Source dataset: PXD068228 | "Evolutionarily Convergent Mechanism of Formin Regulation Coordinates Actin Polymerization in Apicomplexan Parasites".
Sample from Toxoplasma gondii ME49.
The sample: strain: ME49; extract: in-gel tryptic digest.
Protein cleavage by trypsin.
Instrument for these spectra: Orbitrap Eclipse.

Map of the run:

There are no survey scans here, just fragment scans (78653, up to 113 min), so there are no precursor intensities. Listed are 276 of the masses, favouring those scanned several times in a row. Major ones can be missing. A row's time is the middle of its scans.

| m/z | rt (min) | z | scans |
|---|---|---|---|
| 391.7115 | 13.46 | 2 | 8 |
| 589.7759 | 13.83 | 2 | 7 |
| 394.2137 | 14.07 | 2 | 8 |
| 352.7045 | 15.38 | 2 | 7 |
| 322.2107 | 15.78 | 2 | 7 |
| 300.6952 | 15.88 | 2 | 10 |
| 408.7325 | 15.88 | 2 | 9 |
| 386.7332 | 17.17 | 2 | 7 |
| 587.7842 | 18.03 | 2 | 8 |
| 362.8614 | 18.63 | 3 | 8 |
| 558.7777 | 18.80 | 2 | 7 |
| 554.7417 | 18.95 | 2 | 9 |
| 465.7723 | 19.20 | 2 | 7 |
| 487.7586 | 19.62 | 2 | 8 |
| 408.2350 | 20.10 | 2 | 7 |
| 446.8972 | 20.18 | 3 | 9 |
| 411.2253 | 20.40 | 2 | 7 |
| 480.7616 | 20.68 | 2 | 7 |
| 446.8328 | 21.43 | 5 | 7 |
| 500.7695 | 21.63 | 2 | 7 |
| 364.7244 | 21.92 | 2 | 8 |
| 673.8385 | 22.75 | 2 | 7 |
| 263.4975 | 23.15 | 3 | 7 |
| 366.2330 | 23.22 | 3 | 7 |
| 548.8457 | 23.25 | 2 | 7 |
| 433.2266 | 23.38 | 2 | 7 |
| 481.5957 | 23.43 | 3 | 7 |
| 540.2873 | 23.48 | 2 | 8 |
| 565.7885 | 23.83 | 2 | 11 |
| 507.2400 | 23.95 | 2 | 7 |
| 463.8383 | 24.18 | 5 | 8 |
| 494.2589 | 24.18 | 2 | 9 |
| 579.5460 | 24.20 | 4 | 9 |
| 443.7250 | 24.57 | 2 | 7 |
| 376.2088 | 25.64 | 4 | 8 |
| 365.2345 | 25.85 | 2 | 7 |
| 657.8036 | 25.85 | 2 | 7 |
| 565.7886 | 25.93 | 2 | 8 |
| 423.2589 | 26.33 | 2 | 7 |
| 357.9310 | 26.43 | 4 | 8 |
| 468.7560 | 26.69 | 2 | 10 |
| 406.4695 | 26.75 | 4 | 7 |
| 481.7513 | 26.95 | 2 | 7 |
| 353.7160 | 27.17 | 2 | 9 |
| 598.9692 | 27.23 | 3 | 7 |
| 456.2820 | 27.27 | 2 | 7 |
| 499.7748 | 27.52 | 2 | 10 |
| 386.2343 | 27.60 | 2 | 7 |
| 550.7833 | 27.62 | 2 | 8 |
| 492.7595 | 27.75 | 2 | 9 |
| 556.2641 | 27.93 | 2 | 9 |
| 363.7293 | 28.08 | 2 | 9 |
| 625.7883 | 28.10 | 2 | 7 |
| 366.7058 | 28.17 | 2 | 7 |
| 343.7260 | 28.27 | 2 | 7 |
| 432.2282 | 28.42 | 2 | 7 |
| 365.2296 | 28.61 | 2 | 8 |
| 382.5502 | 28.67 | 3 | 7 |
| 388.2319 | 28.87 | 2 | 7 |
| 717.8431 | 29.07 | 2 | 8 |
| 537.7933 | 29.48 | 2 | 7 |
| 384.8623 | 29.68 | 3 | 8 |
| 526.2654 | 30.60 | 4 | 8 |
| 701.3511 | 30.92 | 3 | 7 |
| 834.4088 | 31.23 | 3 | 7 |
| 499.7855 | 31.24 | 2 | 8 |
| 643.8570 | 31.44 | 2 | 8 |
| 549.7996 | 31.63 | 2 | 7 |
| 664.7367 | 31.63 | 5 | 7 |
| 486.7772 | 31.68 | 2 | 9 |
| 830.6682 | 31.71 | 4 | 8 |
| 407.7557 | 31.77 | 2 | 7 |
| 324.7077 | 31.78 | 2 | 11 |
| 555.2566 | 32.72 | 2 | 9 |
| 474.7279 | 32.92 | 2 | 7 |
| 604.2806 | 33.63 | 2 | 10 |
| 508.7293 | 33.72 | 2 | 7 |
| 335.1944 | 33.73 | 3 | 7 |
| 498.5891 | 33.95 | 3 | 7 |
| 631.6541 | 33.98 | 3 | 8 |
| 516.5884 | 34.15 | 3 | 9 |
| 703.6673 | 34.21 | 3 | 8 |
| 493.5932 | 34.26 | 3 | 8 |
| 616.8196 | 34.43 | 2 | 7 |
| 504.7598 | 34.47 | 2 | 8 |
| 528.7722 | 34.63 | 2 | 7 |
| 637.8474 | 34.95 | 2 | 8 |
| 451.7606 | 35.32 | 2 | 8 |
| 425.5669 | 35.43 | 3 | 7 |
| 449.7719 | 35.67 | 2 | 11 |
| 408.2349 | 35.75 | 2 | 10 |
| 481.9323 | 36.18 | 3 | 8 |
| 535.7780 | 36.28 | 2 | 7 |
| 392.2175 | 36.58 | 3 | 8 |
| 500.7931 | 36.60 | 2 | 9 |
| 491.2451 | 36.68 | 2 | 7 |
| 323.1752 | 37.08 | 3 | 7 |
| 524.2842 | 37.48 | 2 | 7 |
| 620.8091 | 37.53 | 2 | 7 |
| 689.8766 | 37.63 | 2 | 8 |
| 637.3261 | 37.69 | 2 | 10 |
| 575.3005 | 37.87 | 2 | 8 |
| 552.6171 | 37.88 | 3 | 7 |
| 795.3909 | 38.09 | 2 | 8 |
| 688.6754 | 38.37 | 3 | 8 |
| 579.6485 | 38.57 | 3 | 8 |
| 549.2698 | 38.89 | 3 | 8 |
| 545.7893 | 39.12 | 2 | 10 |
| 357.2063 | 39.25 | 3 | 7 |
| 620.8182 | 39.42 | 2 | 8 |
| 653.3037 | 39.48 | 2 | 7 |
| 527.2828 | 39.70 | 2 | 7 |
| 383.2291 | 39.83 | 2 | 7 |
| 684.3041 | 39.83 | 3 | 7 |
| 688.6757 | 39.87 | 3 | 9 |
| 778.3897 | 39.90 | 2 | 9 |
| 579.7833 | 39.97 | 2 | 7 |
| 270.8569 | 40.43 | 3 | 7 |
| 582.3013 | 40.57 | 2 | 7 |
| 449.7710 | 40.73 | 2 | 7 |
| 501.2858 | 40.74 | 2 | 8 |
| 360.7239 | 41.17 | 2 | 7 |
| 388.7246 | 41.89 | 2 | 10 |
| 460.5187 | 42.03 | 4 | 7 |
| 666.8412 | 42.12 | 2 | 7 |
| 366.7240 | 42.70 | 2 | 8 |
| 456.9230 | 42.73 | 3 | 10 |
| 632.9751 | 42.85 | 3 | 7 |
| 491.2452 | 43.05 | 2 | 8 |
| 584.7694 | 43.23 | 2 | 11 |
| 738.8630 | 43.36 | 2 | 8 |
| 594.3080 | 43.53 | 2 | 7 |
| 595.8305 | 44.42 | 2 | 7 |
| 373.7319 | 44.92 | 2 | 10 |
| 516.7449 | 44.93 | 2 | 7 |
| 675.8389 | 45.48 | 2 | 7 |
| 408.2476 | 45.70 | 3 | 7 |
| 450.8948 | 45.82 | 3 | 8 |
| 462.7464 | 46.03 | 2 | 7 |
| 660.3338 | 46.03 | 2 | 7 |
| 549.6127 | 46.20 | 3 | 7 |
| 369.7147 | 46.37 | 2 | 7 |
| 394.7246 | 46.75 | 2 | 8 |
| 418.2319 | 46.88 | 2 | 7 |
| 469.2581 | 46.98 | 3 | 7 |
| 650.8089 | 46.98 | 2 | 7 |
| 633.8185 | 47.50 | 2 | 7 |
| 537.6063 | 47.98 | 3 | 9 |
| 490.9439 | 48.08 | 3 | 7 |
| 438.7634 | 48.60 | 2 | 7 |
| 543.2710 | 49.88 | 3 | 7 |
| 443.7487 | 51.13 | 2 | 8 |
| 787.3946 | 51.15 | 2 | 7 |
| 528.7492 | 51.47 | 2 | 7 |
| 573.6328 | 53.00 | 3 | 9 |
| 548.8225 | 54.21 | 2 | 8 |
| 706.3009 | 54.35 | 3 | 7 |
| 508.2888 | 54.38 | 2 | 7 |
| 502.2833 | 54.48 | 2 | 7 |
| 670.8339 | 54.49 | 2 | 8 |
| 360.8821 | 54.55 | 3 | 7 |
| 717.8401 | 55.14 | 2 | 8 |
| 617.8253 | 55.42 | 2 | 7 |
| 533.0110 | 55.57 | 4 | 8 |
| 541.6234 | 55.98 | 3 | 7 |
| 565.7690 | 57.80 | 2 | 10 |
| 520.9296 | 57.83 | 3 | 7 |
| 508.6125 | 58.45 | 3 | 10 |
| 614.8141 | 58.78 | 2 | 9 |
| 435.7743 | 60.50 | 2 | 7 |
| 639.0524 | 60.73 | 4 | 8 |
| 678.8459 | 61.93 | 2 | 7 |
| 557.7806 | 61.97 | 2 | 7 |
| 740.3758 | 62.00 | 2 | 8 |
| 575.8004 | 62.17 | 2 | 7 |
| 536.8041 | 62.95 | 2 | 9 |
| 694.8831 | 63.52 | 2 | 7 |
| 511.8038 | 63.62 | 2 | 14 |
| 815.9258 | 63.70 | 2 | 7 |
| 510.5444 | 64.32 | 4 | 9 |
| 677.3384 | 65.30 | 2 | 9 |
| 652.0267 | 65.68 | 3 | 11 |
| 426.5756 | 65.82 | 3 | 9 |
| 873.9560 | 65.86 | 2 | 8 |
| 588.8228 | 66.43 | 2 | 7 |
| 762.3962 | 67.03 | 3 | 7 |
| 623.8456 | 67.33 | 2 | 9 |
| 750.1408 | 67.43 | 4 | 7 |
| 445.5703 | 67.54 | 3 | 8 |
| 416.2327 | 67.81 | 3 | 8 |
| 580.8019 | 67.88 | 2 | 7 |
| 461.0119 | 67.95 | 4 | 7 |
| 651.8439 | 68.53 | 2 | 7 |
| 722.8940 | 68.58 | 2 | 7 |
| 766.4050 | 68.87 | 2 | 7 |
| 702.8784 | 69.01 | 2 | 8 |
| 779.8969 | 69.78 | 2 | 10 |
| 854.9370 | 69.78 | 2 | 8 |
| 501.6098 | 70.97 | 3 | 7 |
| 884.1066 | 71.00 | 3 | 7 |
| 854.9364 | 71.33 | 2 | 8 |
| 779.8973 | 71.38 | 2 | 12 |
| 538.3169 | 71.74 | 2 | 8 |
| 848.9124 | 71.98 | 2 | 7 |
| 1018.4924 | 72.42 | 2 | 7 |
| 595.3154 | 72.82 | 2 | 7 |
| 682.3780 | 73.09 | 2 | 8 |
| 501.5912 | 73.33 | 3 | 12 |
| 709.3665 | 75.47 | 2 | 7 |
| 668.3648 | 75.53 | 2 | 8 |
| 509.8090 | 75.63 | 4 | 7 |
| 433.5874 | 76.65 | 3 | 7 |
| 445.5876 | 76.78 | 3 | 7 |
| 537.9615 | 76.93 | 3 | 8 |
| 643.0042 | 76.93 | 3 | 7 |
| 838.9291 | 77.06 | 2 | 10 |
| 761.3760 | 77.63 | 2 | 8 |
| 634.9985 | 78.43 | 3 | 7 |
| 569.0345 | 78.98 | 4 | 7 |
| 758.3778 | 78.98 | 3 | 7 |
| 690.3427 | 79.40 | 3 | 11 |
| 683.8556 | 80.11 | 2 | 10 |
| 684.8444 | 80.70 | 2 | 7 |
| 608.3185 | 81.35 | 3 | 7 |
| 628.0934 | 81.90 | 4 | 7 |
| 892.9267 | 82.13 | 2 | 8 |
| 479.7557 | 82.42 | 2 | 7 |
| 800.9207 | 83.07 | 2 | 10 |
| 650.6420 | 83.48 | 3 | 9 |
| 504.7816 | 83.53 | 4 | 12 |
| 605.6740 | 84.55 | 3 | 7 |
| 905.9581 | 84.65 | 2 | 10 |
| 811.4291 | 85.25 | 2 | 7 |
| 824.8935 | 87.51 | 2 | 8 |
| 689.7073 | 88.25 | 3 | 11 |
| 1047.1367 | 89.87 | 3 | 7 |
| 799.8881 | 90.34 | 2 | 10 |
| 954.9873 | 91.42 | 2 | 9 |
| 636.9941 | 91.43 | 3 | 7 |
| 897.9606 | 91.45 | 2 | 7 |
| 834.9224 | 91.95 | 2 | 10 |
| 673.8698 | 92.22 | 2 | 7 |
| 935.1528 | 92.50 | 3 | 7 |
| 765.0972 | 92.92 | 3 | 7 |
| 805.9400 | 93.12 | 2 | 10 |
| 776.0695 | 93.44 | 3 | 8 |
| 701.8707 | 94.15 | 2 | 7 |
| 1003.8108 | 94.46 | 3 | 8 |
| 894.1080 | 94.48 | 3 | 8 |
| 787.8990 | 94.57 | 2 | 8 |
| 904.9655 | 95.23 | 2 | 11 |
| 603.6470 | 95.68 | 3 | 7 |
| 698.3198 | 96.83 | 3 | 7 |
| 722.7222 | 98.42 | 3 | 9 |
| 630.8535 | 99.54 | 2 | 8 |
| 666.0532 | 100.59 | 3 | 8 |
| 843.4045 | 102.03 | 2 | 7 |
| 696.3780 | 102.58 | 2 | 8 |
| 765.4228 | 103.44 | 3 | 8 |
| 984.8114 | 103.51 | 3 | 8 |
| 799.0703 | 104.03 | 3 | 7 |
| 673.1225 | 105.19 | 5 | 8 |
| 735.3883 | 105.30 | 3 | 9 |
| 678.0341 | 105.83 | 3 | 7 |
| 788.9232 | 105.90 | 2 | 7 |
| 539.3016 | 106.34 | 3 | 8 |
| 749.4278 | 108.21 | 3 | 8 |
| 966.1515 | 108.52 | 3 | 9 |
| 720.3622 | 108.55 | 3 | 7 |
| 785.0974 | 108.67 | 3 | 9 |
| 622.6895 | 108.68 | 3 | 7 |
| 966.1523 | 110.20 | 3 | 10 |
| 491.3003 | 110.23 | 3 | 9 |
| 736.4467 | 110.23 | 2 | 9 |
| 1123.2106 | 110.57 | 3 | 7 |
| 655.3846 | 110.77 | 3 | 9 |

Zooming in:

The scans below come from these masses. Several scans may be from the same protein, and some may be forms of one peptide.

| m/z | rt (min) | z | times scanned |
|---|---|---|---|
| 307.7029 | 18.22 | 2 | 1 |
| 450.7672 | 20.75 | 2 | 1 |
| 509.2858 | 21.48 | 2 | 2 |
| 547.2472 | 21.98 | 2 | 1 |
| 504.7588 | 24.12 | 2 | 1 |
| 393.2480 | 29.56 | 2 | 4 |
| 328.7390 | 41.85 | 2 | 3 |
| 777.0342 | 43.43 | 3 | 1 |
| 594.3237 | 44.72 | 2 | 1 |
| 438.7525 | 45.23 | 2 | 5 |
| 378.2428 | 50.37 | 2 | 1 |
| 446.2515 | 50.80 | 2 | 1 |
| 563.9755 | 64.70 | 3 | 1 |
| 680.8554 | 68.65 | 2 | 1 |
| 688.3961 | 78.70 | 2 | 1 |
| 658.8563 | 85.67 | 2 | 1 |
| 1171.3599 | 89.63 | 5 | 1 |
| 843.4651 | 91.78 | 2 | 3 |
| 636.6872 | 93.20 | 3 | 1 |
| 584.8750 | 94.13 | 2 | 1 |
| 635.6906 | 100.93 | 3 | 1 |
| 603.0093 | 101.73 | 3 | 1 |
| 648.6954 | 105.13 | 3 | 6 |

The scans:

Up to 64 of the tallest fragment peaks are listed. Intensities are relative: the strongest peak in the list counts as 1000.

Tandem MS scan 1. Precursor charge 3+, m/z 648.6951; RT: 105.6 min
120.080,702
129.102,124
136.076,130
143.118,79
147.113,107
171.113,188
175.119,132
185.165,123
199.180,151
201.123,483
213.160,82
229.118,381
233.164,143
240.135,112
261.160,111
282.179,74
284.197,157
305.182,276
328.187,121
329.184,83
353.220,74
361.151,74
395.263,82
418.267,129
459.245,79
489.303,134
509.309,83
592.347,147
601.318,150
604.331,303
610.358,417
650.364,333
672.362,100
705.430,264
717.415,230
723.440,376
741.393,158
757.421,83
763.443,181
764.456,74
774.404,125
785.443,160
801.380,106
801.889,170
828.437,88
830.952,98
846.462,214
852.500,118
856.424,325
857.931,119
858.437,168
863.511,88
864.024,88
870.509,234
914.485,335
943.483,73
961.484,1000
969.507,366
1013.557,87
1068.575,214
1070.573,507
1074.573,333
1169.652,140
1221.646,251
Peptide: EKAPAIIFIDELDAIGTK - very strong, 99%
Assignments: y1+ 147.113 | y3+ 305.182 | y4+ 418.267 | y5+ 489.303 | y6+ 604.331 | y7+ 717.415 | y8+ 846.462 | y9+ 961.484 | y10+ 1074.573 | y11+ 1221.646 | b3+ 329.184 | b6+ 610.358 | b7+ 723.440 | b8+ 870.509 | y1-H2O+ 129.102 | y4-NH3++ 201.123 | y9-H2O+ 943.483 | b2-H2O+ 240.135 | b6-H2O+ 592.347 | b7-H2O+ 705.430 | b7-H2O++ 353.220 | b8-H2O+ 852.500 | internal IG-CO 143.118 | internal IG 171.113 | internal IF-CO 233.164 | internal IF 261.160 | internal PAI 282.179 | internal PAII 395.263 | F immonium 120.080
Apparently also in the isolation window: DIVLDFFNVSK (2+, m/z 648.85): b2+ 229.118 | b3+ 328.187 | y6+ 741.393 | y7+ 856.424 | y8+ 969.507 | y9+ 1068.575

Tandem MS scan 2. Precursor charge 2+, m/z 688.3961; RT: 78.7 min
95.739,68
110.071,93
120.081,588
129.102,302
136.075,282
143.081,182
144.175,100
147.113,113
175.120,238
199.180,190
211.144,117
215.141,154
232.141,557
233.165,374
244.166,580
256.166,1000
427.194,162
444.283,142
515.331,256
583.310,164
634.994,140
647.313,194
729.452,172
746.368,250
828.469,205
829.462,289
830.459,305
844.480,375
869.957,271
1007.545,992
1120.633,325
Peptide: AALLYDTALTVPK - very strong, 99%
Assignments: y1+ 147.113 | y2+ 244.166 | y4+ 444.283 | y7+ 729.452 | y8+ 844.480 | y9+ 1007.545 | y10+ 1120.633 | b2+ 143.081 | b3+ 256.166 | y1-H2O+ 129.102 | internal LT 215.141 | Y immonium 136.075

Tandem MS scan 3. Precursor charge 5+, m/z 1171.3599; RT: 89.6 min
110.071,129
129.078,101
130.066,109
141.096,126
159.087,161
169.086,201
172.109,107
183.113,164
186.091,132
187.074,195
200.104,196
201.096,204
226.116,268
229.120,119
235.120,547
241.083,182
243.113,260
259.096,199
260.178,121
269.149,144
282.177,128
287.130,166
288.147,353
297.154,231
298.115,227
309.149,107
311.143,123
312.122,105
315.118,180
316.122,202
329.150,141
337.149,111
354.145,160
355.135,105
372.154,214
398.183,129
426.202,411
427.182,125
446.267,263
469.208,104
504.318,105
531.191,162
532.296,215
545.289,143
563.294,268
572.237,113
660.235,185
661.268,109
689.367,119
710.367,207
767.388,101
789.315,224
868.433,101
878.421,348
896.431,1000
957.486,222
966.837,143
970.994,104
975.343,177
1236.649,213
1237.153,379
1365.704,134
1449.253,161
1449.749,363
Peptide: not identified

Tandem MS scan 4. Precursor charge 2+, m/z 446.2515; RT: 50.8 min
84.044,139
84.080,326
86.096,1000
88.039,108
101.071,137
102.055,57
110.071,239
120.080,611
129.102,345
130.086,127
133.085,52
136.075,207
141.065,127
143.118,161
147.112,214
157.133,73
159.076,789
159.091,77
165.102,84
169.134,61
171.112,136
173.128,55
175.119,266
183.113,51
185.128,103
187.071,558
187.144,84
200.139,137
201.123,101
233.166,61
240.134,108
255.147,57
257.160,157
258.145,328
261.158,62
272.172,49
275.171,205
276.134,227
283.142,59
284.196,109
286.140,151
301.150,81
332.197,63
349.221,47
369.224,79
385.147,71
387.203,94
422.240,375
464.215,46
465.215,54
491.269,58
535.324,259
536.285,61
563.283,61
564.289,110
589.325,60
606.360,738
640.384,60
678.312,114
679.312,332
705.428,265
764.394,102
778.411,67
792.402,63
Peptide: DAVALFQK - very strong, 99%
Assignments: y1+ 147.112 | y2+ 275.171 | y3+ 422.240 | y4+ 535.324 | y5+ 606.360 | y6+ 705.428 | b2+ 187.071 | b3+ 286.140 | y1-H2O+ 129.102 | y1-NH3+ 130.086 | y2-H2O+ 257.160 | a1+ 88.039 | a2+ 159.076 | a3+ 258.145 | internal AV-CO 143.118 | internal AL-CO 157.133 | internal AV 171.112 | internal AL 185.128 | internal LF-CO 233.166 | internal LF 261.158 | internal FQ 276.134 | internal VAL 284.196 | internal ALF 332.197 | Q-NH3 immonium 84.044 | K-NH3 immonium 84.080 | L/I immonium 86.096 | Q immonium 101.071 | F immonium 120.080

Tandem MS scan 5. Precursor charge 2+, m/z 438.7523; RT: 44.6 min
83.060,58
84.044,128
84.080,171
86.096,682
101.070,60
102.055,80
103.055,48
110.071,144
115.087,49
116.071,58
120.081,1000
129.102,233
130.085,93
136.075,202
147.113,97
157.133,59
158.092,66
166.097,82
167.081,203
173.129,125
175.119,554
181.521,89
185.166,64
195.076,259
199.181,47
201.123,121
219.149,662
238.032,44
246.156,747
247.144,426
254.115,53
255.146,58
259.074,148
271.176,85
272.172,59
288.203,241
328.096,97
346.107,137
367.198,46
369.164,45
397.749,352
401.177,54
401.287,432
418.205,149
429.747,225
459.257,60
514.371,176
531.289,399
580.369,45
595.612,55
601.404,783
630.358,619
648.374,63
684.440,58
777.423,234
Peptide: VFVIGDAR - very strong, 98%
Assignments: y1+ 175.119 | y2+ 246.156 | y4+ 418.205 | y5+ 531.289 | y6+ 630.358 | y7+ 777.423 | b2+ 247.144 | y1-NH3+ 158.092 | y4-NH3+ 401.177 | a2+ 219.149 | p-H2O++ 429.747 | L/I immonium 86.096 | F immonium 120.081

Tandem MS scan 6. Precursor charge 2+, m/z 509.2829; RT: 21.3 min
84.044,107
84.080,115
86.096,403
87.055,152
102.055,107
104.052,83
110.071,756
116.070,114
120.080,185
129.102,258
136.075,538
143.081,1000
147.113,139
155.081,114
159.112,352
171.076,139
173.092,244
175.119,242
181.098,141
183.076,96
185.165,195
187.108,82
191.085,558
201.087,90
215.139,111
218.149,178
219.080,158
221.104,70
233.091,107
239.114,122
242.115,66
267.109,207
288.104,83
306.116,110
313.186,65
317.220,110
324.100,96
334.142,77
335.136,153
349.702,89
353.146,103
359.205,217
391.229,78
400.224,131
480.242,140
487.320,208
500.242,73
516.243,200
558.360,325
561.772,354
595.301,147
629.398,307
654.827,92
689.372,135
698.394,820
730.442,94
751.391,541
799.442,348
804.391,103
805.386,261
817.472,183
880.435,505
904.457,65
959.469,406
Peptide: EASTAAGLVAK - very strong, 99%
Assignments: y1+ 147.113 | y2+ 218.149 | y3+ 317.220 | y5+ 487.320 | y6+ 558.360 | y7+ 629.398 | y8+ 730.442 | y9+ 817.472 | b2+ 201.087 | y1-H2O+ 129.102 | b2-H2O+ 183.076 | a1+ 102.055 | a2+ 173.092 | E-H2O immonium 84.044 | K-NH3 immonium 84.080 | L/I immonium 86.096

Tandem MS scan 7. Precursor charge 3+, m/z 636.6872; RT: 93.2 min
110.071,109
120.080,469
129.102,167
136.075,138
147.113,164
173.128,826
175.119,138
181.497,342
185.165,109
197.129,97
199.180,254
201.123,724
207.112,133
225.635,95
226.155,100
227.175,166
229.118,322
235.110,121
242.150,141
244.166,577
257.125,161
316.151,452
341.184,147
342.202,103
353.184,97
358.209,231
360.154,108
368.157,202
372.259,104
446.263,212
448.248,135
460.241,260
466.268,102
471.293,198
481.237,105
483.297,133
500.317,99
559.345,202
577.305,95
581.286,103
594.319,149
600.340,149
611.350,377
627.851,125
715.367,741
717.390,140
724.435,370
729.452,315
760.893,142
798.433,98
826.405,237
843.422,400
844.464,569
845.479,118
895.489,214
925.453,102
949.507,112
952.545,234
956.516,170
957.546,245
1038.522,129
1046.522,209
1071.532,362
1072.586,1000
Peptide: LLQQQLLDLQDELNPK - very strong, 99%
Assignments: y1+ 147.113 | y2+ 244.166 | y3+ 358.209 | y4+ 471.293 | y5+ 600.340 | y6+ 715.367 | y7+ 843.422 | y9+ 1071.532 | b2+ 227.175 | b4+ 483.297 | b5+ 611.350 | b6+ 724.435 | b8+ 952.545 | y1-H2O+ 129.102 | y2-H2O+ 226.155 | y3-NH3+ 341.184 | b4-NH3+ 466.268 | b5-NH3+ 594.319 | a2+ 199.180 | internal LLD 342.202

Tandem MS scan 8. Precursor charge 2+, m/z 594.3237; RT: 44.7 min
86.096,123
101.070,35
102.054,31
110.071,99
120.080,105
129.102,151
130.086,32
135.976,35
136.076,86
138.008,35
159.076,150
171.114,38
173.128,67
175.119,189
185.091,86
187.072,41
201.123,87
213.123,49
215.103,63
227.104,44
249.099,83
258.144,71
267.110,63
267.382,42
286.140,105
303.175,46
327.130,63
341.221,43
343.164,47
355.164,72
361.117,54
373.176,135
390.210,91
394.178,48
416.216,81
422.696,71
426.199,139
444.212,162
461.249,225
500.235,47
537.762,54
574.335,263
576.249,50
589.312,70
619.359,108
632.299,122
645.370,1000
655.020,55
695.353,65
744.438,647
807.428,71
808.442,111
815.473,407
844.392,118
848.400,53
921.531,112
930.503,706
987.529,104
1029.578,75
Peptide: TGVDAVALASQR - very strong, 99%
Assignments: y1+ 175.119 | y2+ 303.175 | y3+ 390.210 | y4+ 461.249 | y5+ 574.335 | y6+ 645.370 | y7+ 744.438 | y8+ 815.473 | y9+ 930.503 | y10+ 1029.578 | b2+ 159.076 | b3+ 258.144 | b4+ 373.176 | b5+ 444.212 | b4-H2O+ 355.164 | b5-H2O+ 426.199 | a5+ 416.216 | internal AV 171.114 | internal DA 187.072 | internal VD 215.103 | internal VDA 286.140 | internal GVDA 343.164 | L/I immonium 86.096 | Q immonium 101.070

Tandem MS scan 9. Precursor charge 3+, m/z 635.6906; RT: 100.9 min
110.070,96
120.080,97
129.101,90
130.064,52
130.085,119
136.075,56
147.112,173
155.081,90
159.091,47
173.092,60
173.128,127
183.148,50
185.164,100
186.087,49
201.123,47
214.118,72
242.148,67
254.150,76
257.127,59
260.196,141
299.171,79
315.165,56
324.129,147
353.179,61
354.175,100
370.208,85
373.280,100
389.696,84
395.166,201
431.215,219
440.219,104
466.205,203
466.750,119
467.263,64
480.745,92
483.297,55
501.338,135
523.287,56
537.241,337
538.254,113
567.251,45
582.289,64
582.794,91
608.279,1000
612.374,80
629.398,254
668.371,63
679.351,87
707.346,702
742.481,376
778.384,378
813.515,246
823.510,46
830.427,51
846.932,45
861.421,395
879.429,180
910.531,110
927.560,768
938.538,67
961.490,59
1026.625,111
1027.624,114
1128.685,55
Peptide: DAHAAAAVATVNALQQLLK - very strong, 99%
Assignments: y1+ 147.112 | y2+ 260.196 | y3+ 373.280 | y4+ 501.338 | y5+ 629.398 | y6+ 742.481 | y7+ 813.515 | y8+ 927.560 | y9+ 1026.625 | b3+ 324.129 | b4+ 395.166 | b5+ 466.205 | b6+ 537.241 | b7+ 608.279 | b8+ 707.346 | b8++ 354.175 | b9+ 778.384 | b9++ 389.696 | b10+ 879.429 | b10++ 440.219 | b13++ 582.289 | y1-H2O+ 129.101 | y1-NH3+ 130.085 | y5-NH3+ 612.374 | y8-NH3+ 910.531 | b10-H2O+ 861.421 | b10-H2O++ 431.215 | b11-H2O++ 480.745 | b12-NH3++ 538.254 | a8+ 679.351 | internal AT-H2O 155.081 | internal AT 173.092 | internal TV-CO 173.128 | internal NA 186.087 | internal TV 201.123 | internal VN 214.118 | internal LQ 242.148 | internal NAL 299.171 | internal TVN 315.165 | internal LQQ 370.208 | H immonium 110.070 | b13++ 13C 582.794 | y9+ 13C 1027.624

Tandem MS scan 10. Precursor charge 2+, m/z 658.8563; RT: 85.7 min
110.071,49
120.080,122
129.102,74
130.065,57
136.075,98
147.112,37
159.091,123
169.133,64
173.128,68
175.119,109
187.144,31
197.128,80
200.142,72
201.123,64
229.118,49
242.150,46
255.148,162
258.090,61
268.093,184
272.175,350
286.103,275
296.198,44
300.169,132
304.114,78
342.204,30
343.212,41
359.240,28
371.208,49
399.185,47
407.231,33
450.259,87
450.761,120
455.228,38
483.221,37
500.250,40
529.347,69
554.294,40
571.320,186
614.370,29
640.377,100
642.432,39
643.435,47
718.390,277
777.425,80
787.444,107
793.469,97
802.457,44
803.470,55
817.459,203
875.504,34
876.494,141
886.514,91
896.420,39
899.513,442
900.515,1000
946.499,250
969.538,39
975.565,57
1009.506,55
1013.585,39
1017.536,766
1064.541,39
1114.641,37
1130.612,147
Peptide: WLAEVFPVAER - very strong, 99%
Assignments: y1+ 175.119 | y5+ 571.320 | y6+ 718.390 | y7+ 817.459 | y8+ 946.499 | y9+ 1017.536 | y10+ 1130.612 | b2+ 300.169 | b3+ 371.208 | b4+ 500.250 | y5-NH3+ 554.294 | a2+ 272.175 | a3+ 343.212 | F immonium 120.080 | W immonium 159.091

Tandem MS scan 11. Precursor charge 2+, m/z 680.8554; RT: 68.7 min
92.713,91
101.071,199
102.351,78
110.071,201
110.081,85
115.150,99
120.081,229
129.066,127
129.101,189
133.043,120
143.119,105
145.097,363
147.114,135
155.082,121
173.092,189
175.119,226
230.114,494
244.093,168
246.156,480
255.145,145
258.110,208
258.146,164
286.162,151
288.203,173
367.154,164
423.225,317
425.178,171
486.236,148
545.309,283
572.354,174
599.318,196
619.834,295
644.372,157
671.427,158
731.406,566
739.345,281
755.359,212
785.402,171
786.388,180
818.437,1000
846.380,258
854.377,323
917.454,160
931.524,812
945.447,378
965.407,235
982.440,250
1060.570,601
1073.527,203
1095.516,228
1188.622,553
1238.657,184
Peptide: TAGAELSSVLADAR - very strong, 99%
Assignments: y1+ 175.119 | y2+ 246.156 | y5+ 545.309 | y6+ 644.372 | y7+ 731.406 | y8+ 818.437 | y9+ 931.524 | y10+ 1060.570 | y12+ 1188.622 | b2+ 173.092 | b3+ 230.114 | b2-H2O+ 155.082 | a2+ 145.097 | internal AG-CO 101.071 | internal AG 129.066 | internal GAE 258.110

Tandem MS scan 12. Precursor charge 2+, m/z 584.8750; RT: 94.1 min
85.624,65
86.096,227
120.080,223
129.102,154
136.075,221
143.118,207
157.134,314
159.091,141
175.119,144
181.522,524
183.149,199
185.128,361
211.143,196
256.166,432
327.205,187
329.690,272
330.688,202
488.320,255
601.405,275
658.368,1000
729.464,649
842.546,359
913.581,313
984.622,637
Peptide: ALAALQILSLR - very strong, 99%
Assignments: y1+ 175.119 | y4+ 488.320 | y5+ 601.405 | y6+ 729.464 | y7+ 842.546 | y8+ 913.581 | y9+ 984.622 | b2+ 185.128 | b3+ 256.166 | b4+ 327.205 | a2+ 157.134 | L/I immonium 86.096

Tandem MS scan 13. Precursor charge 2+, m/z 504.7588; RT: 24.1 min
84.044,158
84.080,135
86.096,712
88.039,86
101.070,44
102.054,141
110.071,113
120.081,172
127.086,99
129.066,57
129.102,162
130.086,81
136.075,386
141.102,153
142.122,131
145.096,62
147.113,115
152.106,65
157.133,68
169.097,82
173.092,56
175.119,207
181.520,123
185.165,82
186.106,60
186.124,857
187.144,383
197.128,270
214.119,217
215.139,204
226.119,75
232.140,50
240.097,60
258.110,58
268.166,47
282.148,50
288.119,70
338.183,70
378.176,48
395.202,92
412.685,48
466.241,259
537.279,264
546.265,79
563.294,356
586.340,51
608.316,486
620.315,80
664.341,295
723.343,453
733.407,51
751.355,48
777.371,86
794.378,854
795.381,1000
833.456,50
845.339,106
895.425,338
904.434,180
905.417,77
Peptide: LTADAAAYGR - very strong, 99%
Assignments: y1+ 175.119 | y2+ 232.140 | y3+ 395.202 | y4+ 466.241 | y5+ 537.279 | y6+ 608.316 | y7+ 723.343 | y8+ 794.378 | y9+ 895.425 | b2+ 215.139 | b8+ 777.371 | y3-NH3+ 378.176 | b2-H2O+ 197.128 | b3-H2O+ 268.166 | a2+ 187.144 | internal TA-CO 145.096 | internal TA 173.092 | internal AAA 214.119 | internal ADA 258.110 | internal TAD 288.119 | L/I immonium 86.096 | D immonium 88.039 | Y immonium 136.075

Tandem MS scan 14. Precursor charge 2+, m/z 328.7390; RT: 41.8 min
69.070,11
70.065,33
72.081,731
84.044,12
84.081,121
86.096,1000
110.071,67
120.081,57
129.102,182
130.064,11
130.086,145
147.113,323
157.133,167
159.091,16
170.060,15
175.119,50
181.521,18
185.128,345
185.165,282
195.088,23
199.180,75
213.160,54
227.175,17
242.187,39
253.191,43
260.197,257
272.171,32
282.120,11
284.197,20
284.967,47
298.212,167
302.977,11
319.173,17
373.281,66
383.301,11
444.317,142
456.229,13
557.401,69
Peptide: not identified

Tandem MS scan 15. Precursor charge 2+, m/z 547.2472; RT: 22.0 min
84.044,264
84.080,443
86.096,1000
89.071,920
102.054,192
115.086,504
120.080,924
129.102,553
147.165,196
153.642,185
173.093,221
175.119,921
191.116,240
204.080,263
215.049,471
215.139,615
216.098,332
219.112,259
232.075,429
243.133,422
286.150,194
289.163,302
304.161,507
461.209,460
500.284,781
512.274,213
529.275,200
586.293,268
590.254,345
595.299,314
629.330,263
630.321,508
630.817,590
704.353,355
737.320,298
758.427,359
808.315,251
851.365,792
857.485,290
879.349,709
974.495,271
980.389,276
Peptide: LENFEGDGGR - very strong, 99%
Assignments: y1+ 175.119 | y3+ 289.163 | y5+ 461.209 | y6+ 590.254 | y7+ 737.320 | y8+ 851.365 | b2+ 243.133 | a2+ 215.139 | E-H2O immonium 84.044 | L/I immonium 86.096 | E immonium 102.054 | F immonium 120.080

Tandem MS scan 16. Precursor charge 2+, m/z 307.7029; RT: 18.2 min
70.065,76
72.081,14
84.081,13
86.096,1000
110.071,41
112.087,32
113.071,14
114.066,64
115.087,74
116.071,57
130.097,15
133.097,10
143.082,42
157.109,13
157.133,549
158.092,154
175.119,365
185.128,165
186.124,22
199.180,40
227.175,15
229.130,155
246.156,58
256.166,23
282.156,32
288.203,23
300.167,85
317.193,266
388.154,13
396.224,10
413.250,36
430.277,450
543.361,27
Peptide: no confident match

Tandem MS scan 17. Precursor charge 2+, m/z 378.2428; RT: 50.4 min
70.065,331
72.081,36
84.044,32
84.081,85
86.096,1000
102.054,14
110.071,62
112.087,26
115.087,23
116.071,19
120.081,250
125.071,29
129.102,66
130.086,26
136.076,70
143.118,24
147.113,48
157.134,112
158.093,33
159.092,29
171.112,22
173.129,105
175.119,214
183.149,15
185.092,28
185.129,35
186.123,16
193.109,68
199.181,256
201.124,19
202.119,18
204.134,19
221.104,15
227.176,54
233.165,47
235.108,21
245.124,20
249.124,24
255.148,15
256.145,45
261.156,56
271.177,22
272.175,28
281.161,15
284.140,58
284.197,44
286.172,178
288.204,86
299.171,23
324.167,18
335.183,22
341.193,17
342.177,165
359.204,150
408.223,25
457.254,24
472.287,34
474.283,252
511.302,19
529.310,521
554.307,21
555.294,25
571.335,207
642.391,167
Peptide: LLGLPSR - very strong, 98%
Assignments: y1+ 175.119 | y3+ 359.204 | y4+ 472.287 | y5+ 529.310 | y6+ 642.391 | b2+ 227.176 | b3+ 284.197 | y1-NH3+ 158.093 | y2-NH3+ 245.124 | y3-H2O+ 341.193 | y3-NH3+ 342.177 | y5-H2O+ 511.302 | a2+ 199.181 | internal LG-CO 143.118 | internal LG 171.112 | internal PS 185.092 | P immonium 70.065 | L/I immonium 86.096 | R-NH3 immonium 112.087

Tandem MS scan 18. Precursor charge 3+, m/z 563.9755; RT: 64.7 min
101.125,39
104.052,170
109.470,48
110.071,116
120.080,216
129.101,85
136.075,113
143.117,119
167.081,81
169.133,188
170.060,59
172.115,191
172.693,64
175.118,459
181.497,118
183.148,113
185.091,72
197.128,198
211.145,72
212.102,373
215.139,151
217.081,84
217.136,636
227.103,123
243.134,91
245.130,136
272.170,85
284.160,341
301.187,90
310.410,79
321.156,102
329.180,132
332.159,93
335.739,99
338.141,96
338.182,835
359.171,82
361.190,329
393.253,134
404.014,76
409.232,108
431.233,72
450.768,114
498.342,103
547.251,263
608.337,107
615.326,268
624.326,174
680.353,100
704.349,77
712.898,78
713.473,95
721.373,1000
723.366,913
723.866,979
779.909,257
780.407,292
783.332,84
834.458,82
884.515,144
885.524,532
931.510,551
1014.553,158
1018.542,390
Peptide: GTAVFPVSPLPGSAPHR - very strong, 99%
Assignments: y1+ 175.118 | y3+ 409.232 | y6+ 624.326 | y7+ 721.373 | y7++ 361.190 | y8+ 834.458 | y9+ 931.510 | y10+ 1018.542 | b4+ 329.180 | y7-NH3+ 704.349 | b3-H2O+ 212.102 | a4+ 301.187 | internal PVS 284.160 | H immonium 110.071 | F immonium 120.080

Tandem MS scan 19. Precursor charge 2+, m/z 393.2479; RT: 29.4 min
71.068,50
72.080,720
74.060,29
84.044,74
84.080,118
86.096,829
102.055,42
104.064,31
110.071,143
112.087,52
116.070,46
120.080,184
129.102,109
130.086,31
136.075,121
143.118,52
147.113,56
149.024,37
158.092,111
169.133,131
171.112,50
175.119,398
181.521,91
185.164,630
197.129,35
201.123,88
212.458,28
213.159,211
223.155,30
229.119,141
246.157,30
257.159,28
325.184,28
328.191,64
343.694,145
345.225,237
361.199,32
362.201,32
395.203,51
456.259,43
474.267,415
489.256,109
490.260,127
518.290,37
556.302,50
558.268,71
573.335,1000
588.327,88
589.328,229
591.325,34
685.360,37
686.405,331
Peptide: VLVEVAR - weak, 50%; or VLVEAVR - very weak, 20%; or LVVEAVR - very weak, 15%
Another sequence also explains some of the peaks.
Assignments (best match): y1+ 175.119 | y2+ 246.157 | y3+ 345.225 | y4+ 474.267 | y5+ 573.335 | b2+ 213.159 | y1-NH3+ 158.092 | y4-H2O+ 456.259 | a2+ 185.164 | internal VA-CO 143.118 | internal VA 171.112 | internal VE-CO 201.123 | internal VE 229.119 | V immonium 72.080 | E-H2O immonium 84.044 | L/I immonium 86.096 | E immonium 102.055 | R-NH3 immonium 112.087

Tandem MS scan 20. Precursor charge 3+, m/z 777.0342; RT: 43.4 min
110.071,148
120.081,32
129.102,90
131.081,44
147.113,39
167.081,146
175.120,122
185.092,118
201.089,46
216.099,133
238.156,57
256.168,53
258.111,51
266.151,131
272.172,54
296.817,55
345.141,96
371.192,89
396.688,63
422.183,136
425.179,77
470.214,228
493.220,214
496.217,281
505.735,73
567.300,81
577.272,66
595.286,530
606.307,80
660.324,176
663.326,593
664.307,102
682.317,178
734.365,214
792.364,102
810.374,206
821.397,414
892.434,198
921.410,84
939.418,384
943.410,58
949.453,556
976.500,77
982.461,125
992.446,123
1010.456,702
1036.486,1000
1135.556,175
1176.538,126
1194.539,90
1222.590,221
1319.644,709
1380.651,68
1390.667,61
Peptide: HSEAAVSQEAPSVSGASAGLAC(+57.02)SR - very strong, 99%
Assignments: y1+ 175.120 | y3+ 422.183 | y4+ 493.220 | y5+ 606.307 | y6+ 663.326 | y7+ 734.365 | y8+ 821.397 | y9+ 892.434 | y10+ 949.453 | y11+ 1036.486 | y12+ 1135.556 | y13+ 1222.590 | y14+ 1319.644 | y14++ 660.324 | y15+ 1390.667 | b4+ 425.179 | b5+ 496.217 | b6+ 595.286 | b7+ 682.317 | b8+ 810.374 | b9+ 939.418 | b9++ 470.214 | b10+ 1010.456 | b10++ 505.735 | b12+ 1194.539 | b14+ 1380.651 | b6-H2O+ 577.272 | b7-H2O+ 664.307 | b8-H2O+ 792.364 | b8-H2O++ 396.688 | b9-H2O+ 921.410 | b10-H2O+ 992.446 | b12-H2O+ 1176.538 | a10+ 982.461 | internal PS-H2O 167.081 | internal PS 185.092 | internal EA 201.089 | internal SQ 216.099 | internal QE 258.111 | internal SQE 345.141 | internal EAAV 371.192 | H immonium 110.071

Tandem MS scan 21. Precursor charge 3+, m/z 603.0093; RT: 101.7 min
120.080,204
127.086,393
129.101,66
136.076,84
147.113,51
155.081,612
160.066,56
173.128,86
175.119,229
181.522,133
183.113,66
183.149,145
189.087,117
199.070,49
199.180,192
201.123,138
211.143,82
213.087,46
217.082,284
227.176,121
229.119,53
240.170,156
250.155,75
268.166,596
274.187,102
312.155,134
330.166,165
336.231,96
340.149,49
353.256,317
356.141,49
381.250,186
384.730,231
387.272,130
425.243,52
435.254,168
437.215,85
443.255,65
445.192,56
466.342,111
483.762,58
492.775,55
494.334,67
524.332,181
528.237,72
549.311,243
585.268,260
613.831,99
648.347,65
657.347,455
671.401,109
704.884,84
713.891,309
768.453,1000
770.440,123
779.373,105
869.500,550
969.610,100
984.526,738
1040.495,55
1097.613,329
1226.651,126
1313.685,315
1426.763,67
Peptide: GPLLLSELDTPFHLVR - very strong, 99%
Assignments: y1+ 175.119 | y2+ 274.187 | y3+ 387.272 | y4+ 524.332 | y5+ 671.401 | y6+ 768.453 | y6++ 384.730 | y7+ 869.500 | y7++ 435.254 | y8+ 984.526 | y9+ 1097.613 | y9++ 549.311 | y10+ 1226.651 | y10++ 613.831 | y11+ 1313.685 | y11++ 657.347 | y12+ 1426.763 | y12++ 713.891 | y13++ 770.440 | b2+ 155.081 | b3+ 268.166 | b4+ 381.250 | b5+ 494.334 | y8-H2O++ 483.762 | y11-H2O++ 648.347 | y12-H2O++ 704.884 | b3-H2O+ 250.155 | a2+ 127.086 | a3+ 240.170 | a4+ 353.256 | a5+ 466.342 | internal LS-CO 173.128 | internal LS-H2O 183.113 | internal PL-CO 183.149 | internal SE-CO 189.087 | internal SE-H2O 199.070 | internal LL-CO 199.180 | internal LS 201.123 | internal PL 211.143 | internal SE 217.082 | internal LL 227.176 | internal LD 229.119 | internal LSE-H2O 312.155 | internal LSE 330.166 | internal SELD 445.192 | F immonium 120.080

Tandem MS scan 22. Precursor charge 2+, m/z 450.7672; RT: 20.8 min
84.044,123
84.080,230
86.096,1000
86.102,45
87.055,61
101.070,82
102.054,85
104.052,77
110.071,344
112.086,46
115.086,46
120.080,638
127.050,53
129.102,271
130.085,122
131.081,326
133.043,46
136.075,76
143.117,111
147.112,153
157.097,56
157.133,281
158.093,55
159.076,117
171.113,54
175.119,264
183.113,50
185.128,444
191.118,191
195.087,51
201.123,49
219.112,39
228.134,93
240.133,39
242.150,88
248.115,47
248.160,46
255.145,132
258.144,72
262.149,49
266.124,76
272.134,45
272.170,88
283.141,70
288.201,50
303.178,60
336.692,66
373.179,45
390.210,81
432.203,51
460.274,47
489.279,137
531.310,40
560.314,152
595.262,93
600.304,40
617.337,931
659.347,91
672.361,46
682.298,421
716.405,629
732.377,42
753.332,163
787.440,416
Peptide: IAVGAVQSR - very strong, 99%
Assignments: y1+ 175.119 | y2+ 262.149 | y3+ 390.210 | y4+ 489.279 | y5+ 560.314 | y6+ 617.337 | y7+ 716.405 | y8+ 787.440 | b2+ 185.128 | y1-NH3+ 158.093 | y3-NH3+ 373.179 | y6-NH3+ 600.304 | a2+ 157.133 | internal VG-CO 129.102 | internal AV-CO 143.117 | internal VG 157.097 | internal AV 171.113 | internal VQ 228.134 | Q-NH3 immonium 84.044 | L/I immonium 86.096 | Q immonium 101.070 | R-NH3 immonium 112.086

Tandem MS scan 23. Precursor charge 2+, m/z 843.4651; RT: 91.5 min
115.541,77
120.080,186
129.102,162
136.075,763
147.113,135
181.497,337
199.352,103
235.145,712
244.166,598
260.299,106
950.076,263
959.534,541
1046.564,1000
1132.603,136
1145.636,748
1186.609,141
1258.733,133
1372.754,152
Peptide: ALENLVSPASFALTPR - strong, 90%
Assignments: y9+ 959.534 | y10+ 1046.564 | y11+ 1145.636 | y12+ 1258.733 | y13+ 1372.754 | F immonium 120.080

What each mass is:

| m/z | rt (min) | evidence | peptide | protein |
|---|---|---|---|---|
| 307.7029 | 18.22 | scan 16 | no label | - |
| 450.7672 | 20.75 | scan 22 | IAVGAVQSR | AP2VIII3 |
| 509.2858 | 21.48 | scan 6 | EASTAAGLVAK | Uncharacterized protein (S8EV82) |
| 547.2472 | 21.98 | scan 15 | LENFEGDGGR | Uncharacterized protein (S8EV82) |
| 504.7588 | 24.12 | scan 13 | LTADAAAYGR | Uncharacterized protein (S8EV82) |
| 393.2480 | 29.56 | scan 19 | VLVEVAR (uncertain) | Uncharacterized protein (S8EV82), if the peptide is right |
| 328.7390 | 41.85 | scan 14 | no label | - |
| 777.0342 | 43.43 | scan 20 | HSEAAVSQEAPSVSGASAGLAC(+57.02)SR | Uncharacterized protein (S8EV82) |
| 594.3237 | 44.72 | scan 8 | TGVDAVALASQR | Uncharacterized protein (S8EV82) |
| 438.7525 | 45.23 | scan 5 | VFVIGDAR | GRAM domain-containing protein (A0A7J6JWY7) |
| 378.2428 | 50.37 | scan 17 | LLGLPSR | GRAM domain-containing protein (A0A7J6JWY7) |
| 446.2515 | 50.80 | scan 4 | DAVALFQK | Uncharacterized protein (S8EV82) |
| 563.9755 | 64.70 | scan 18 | GTAVFPVSPLPGSAPHR | Uncharacterized protein (S8EV82) |
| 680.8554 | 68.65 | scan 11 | TAGAELSSVLADAR | GRAM domain-containing protein (A0A7J6JWY7) |
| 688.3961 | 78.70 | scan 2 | AALLYDTALTVPK | Uncharacterized protein (S8EV82) |
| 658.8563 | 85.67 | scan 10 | WLAEVFPVAER | GRAM domain-containing protein (A0A7J6JWY7) |
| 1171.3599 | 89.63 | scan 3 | no label | - |
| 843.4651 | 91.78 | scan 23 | ALENLVSPASFALTPR | Uncharacterized protein (S8EV82) |
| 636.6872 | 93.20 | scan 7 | LLQQQLLDLQDELNPK | Uncharacterized protein (S8EV82) |
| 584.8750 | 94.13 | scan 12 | ALAALQILSLR | AP2VIII3 |
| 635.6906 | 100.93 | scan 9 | DAHAAAAVATVNALQQLLK | Uncharacterized protein (S8EV82) |
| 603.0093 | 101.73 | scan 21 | GPLLLSELDTPFHLVR | Uncharacterized protein (S8EV82) |
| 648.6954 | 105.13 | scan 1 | EKAPAIIFIDELDAIGTK | 26S proteasome regulatory subunit, S6a family AAA ATpase (A0A125YWY3) |

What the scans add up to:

- Scans 2, 4, 6, 7, 8, 9, 13, 15, 18, 20, 21 and 23: 12 peptides of Uncharacterized protein (TGME49_247050, S8EV82). These scans cover residues 250-265, 342-351, 915-938, 1217-1233, 1614-1623, 1681-1693, 1738-1748, 1846-1861, 2028-2039, 2161-2176, 2369-2376 and 2594-2612 of its 2660 residues. Scan 19 may belong here too.
- Scans 5, 10, 11 and 17: 4 peptides of GRAM domain-containing protein (TGRH88_051290, A0A7J6JWY7). These scans cover residues 623-630, 751-764, 1093-1103 and 2238-2244 of its 2528 residues.
- Scans 12 and 22: 2 peptides of AP2 domain transcription factor AP2VIII-3 (AP2VIII3, S8GA64). These scans cover residues 563-571 and 1305-1315 of its 2084 residues.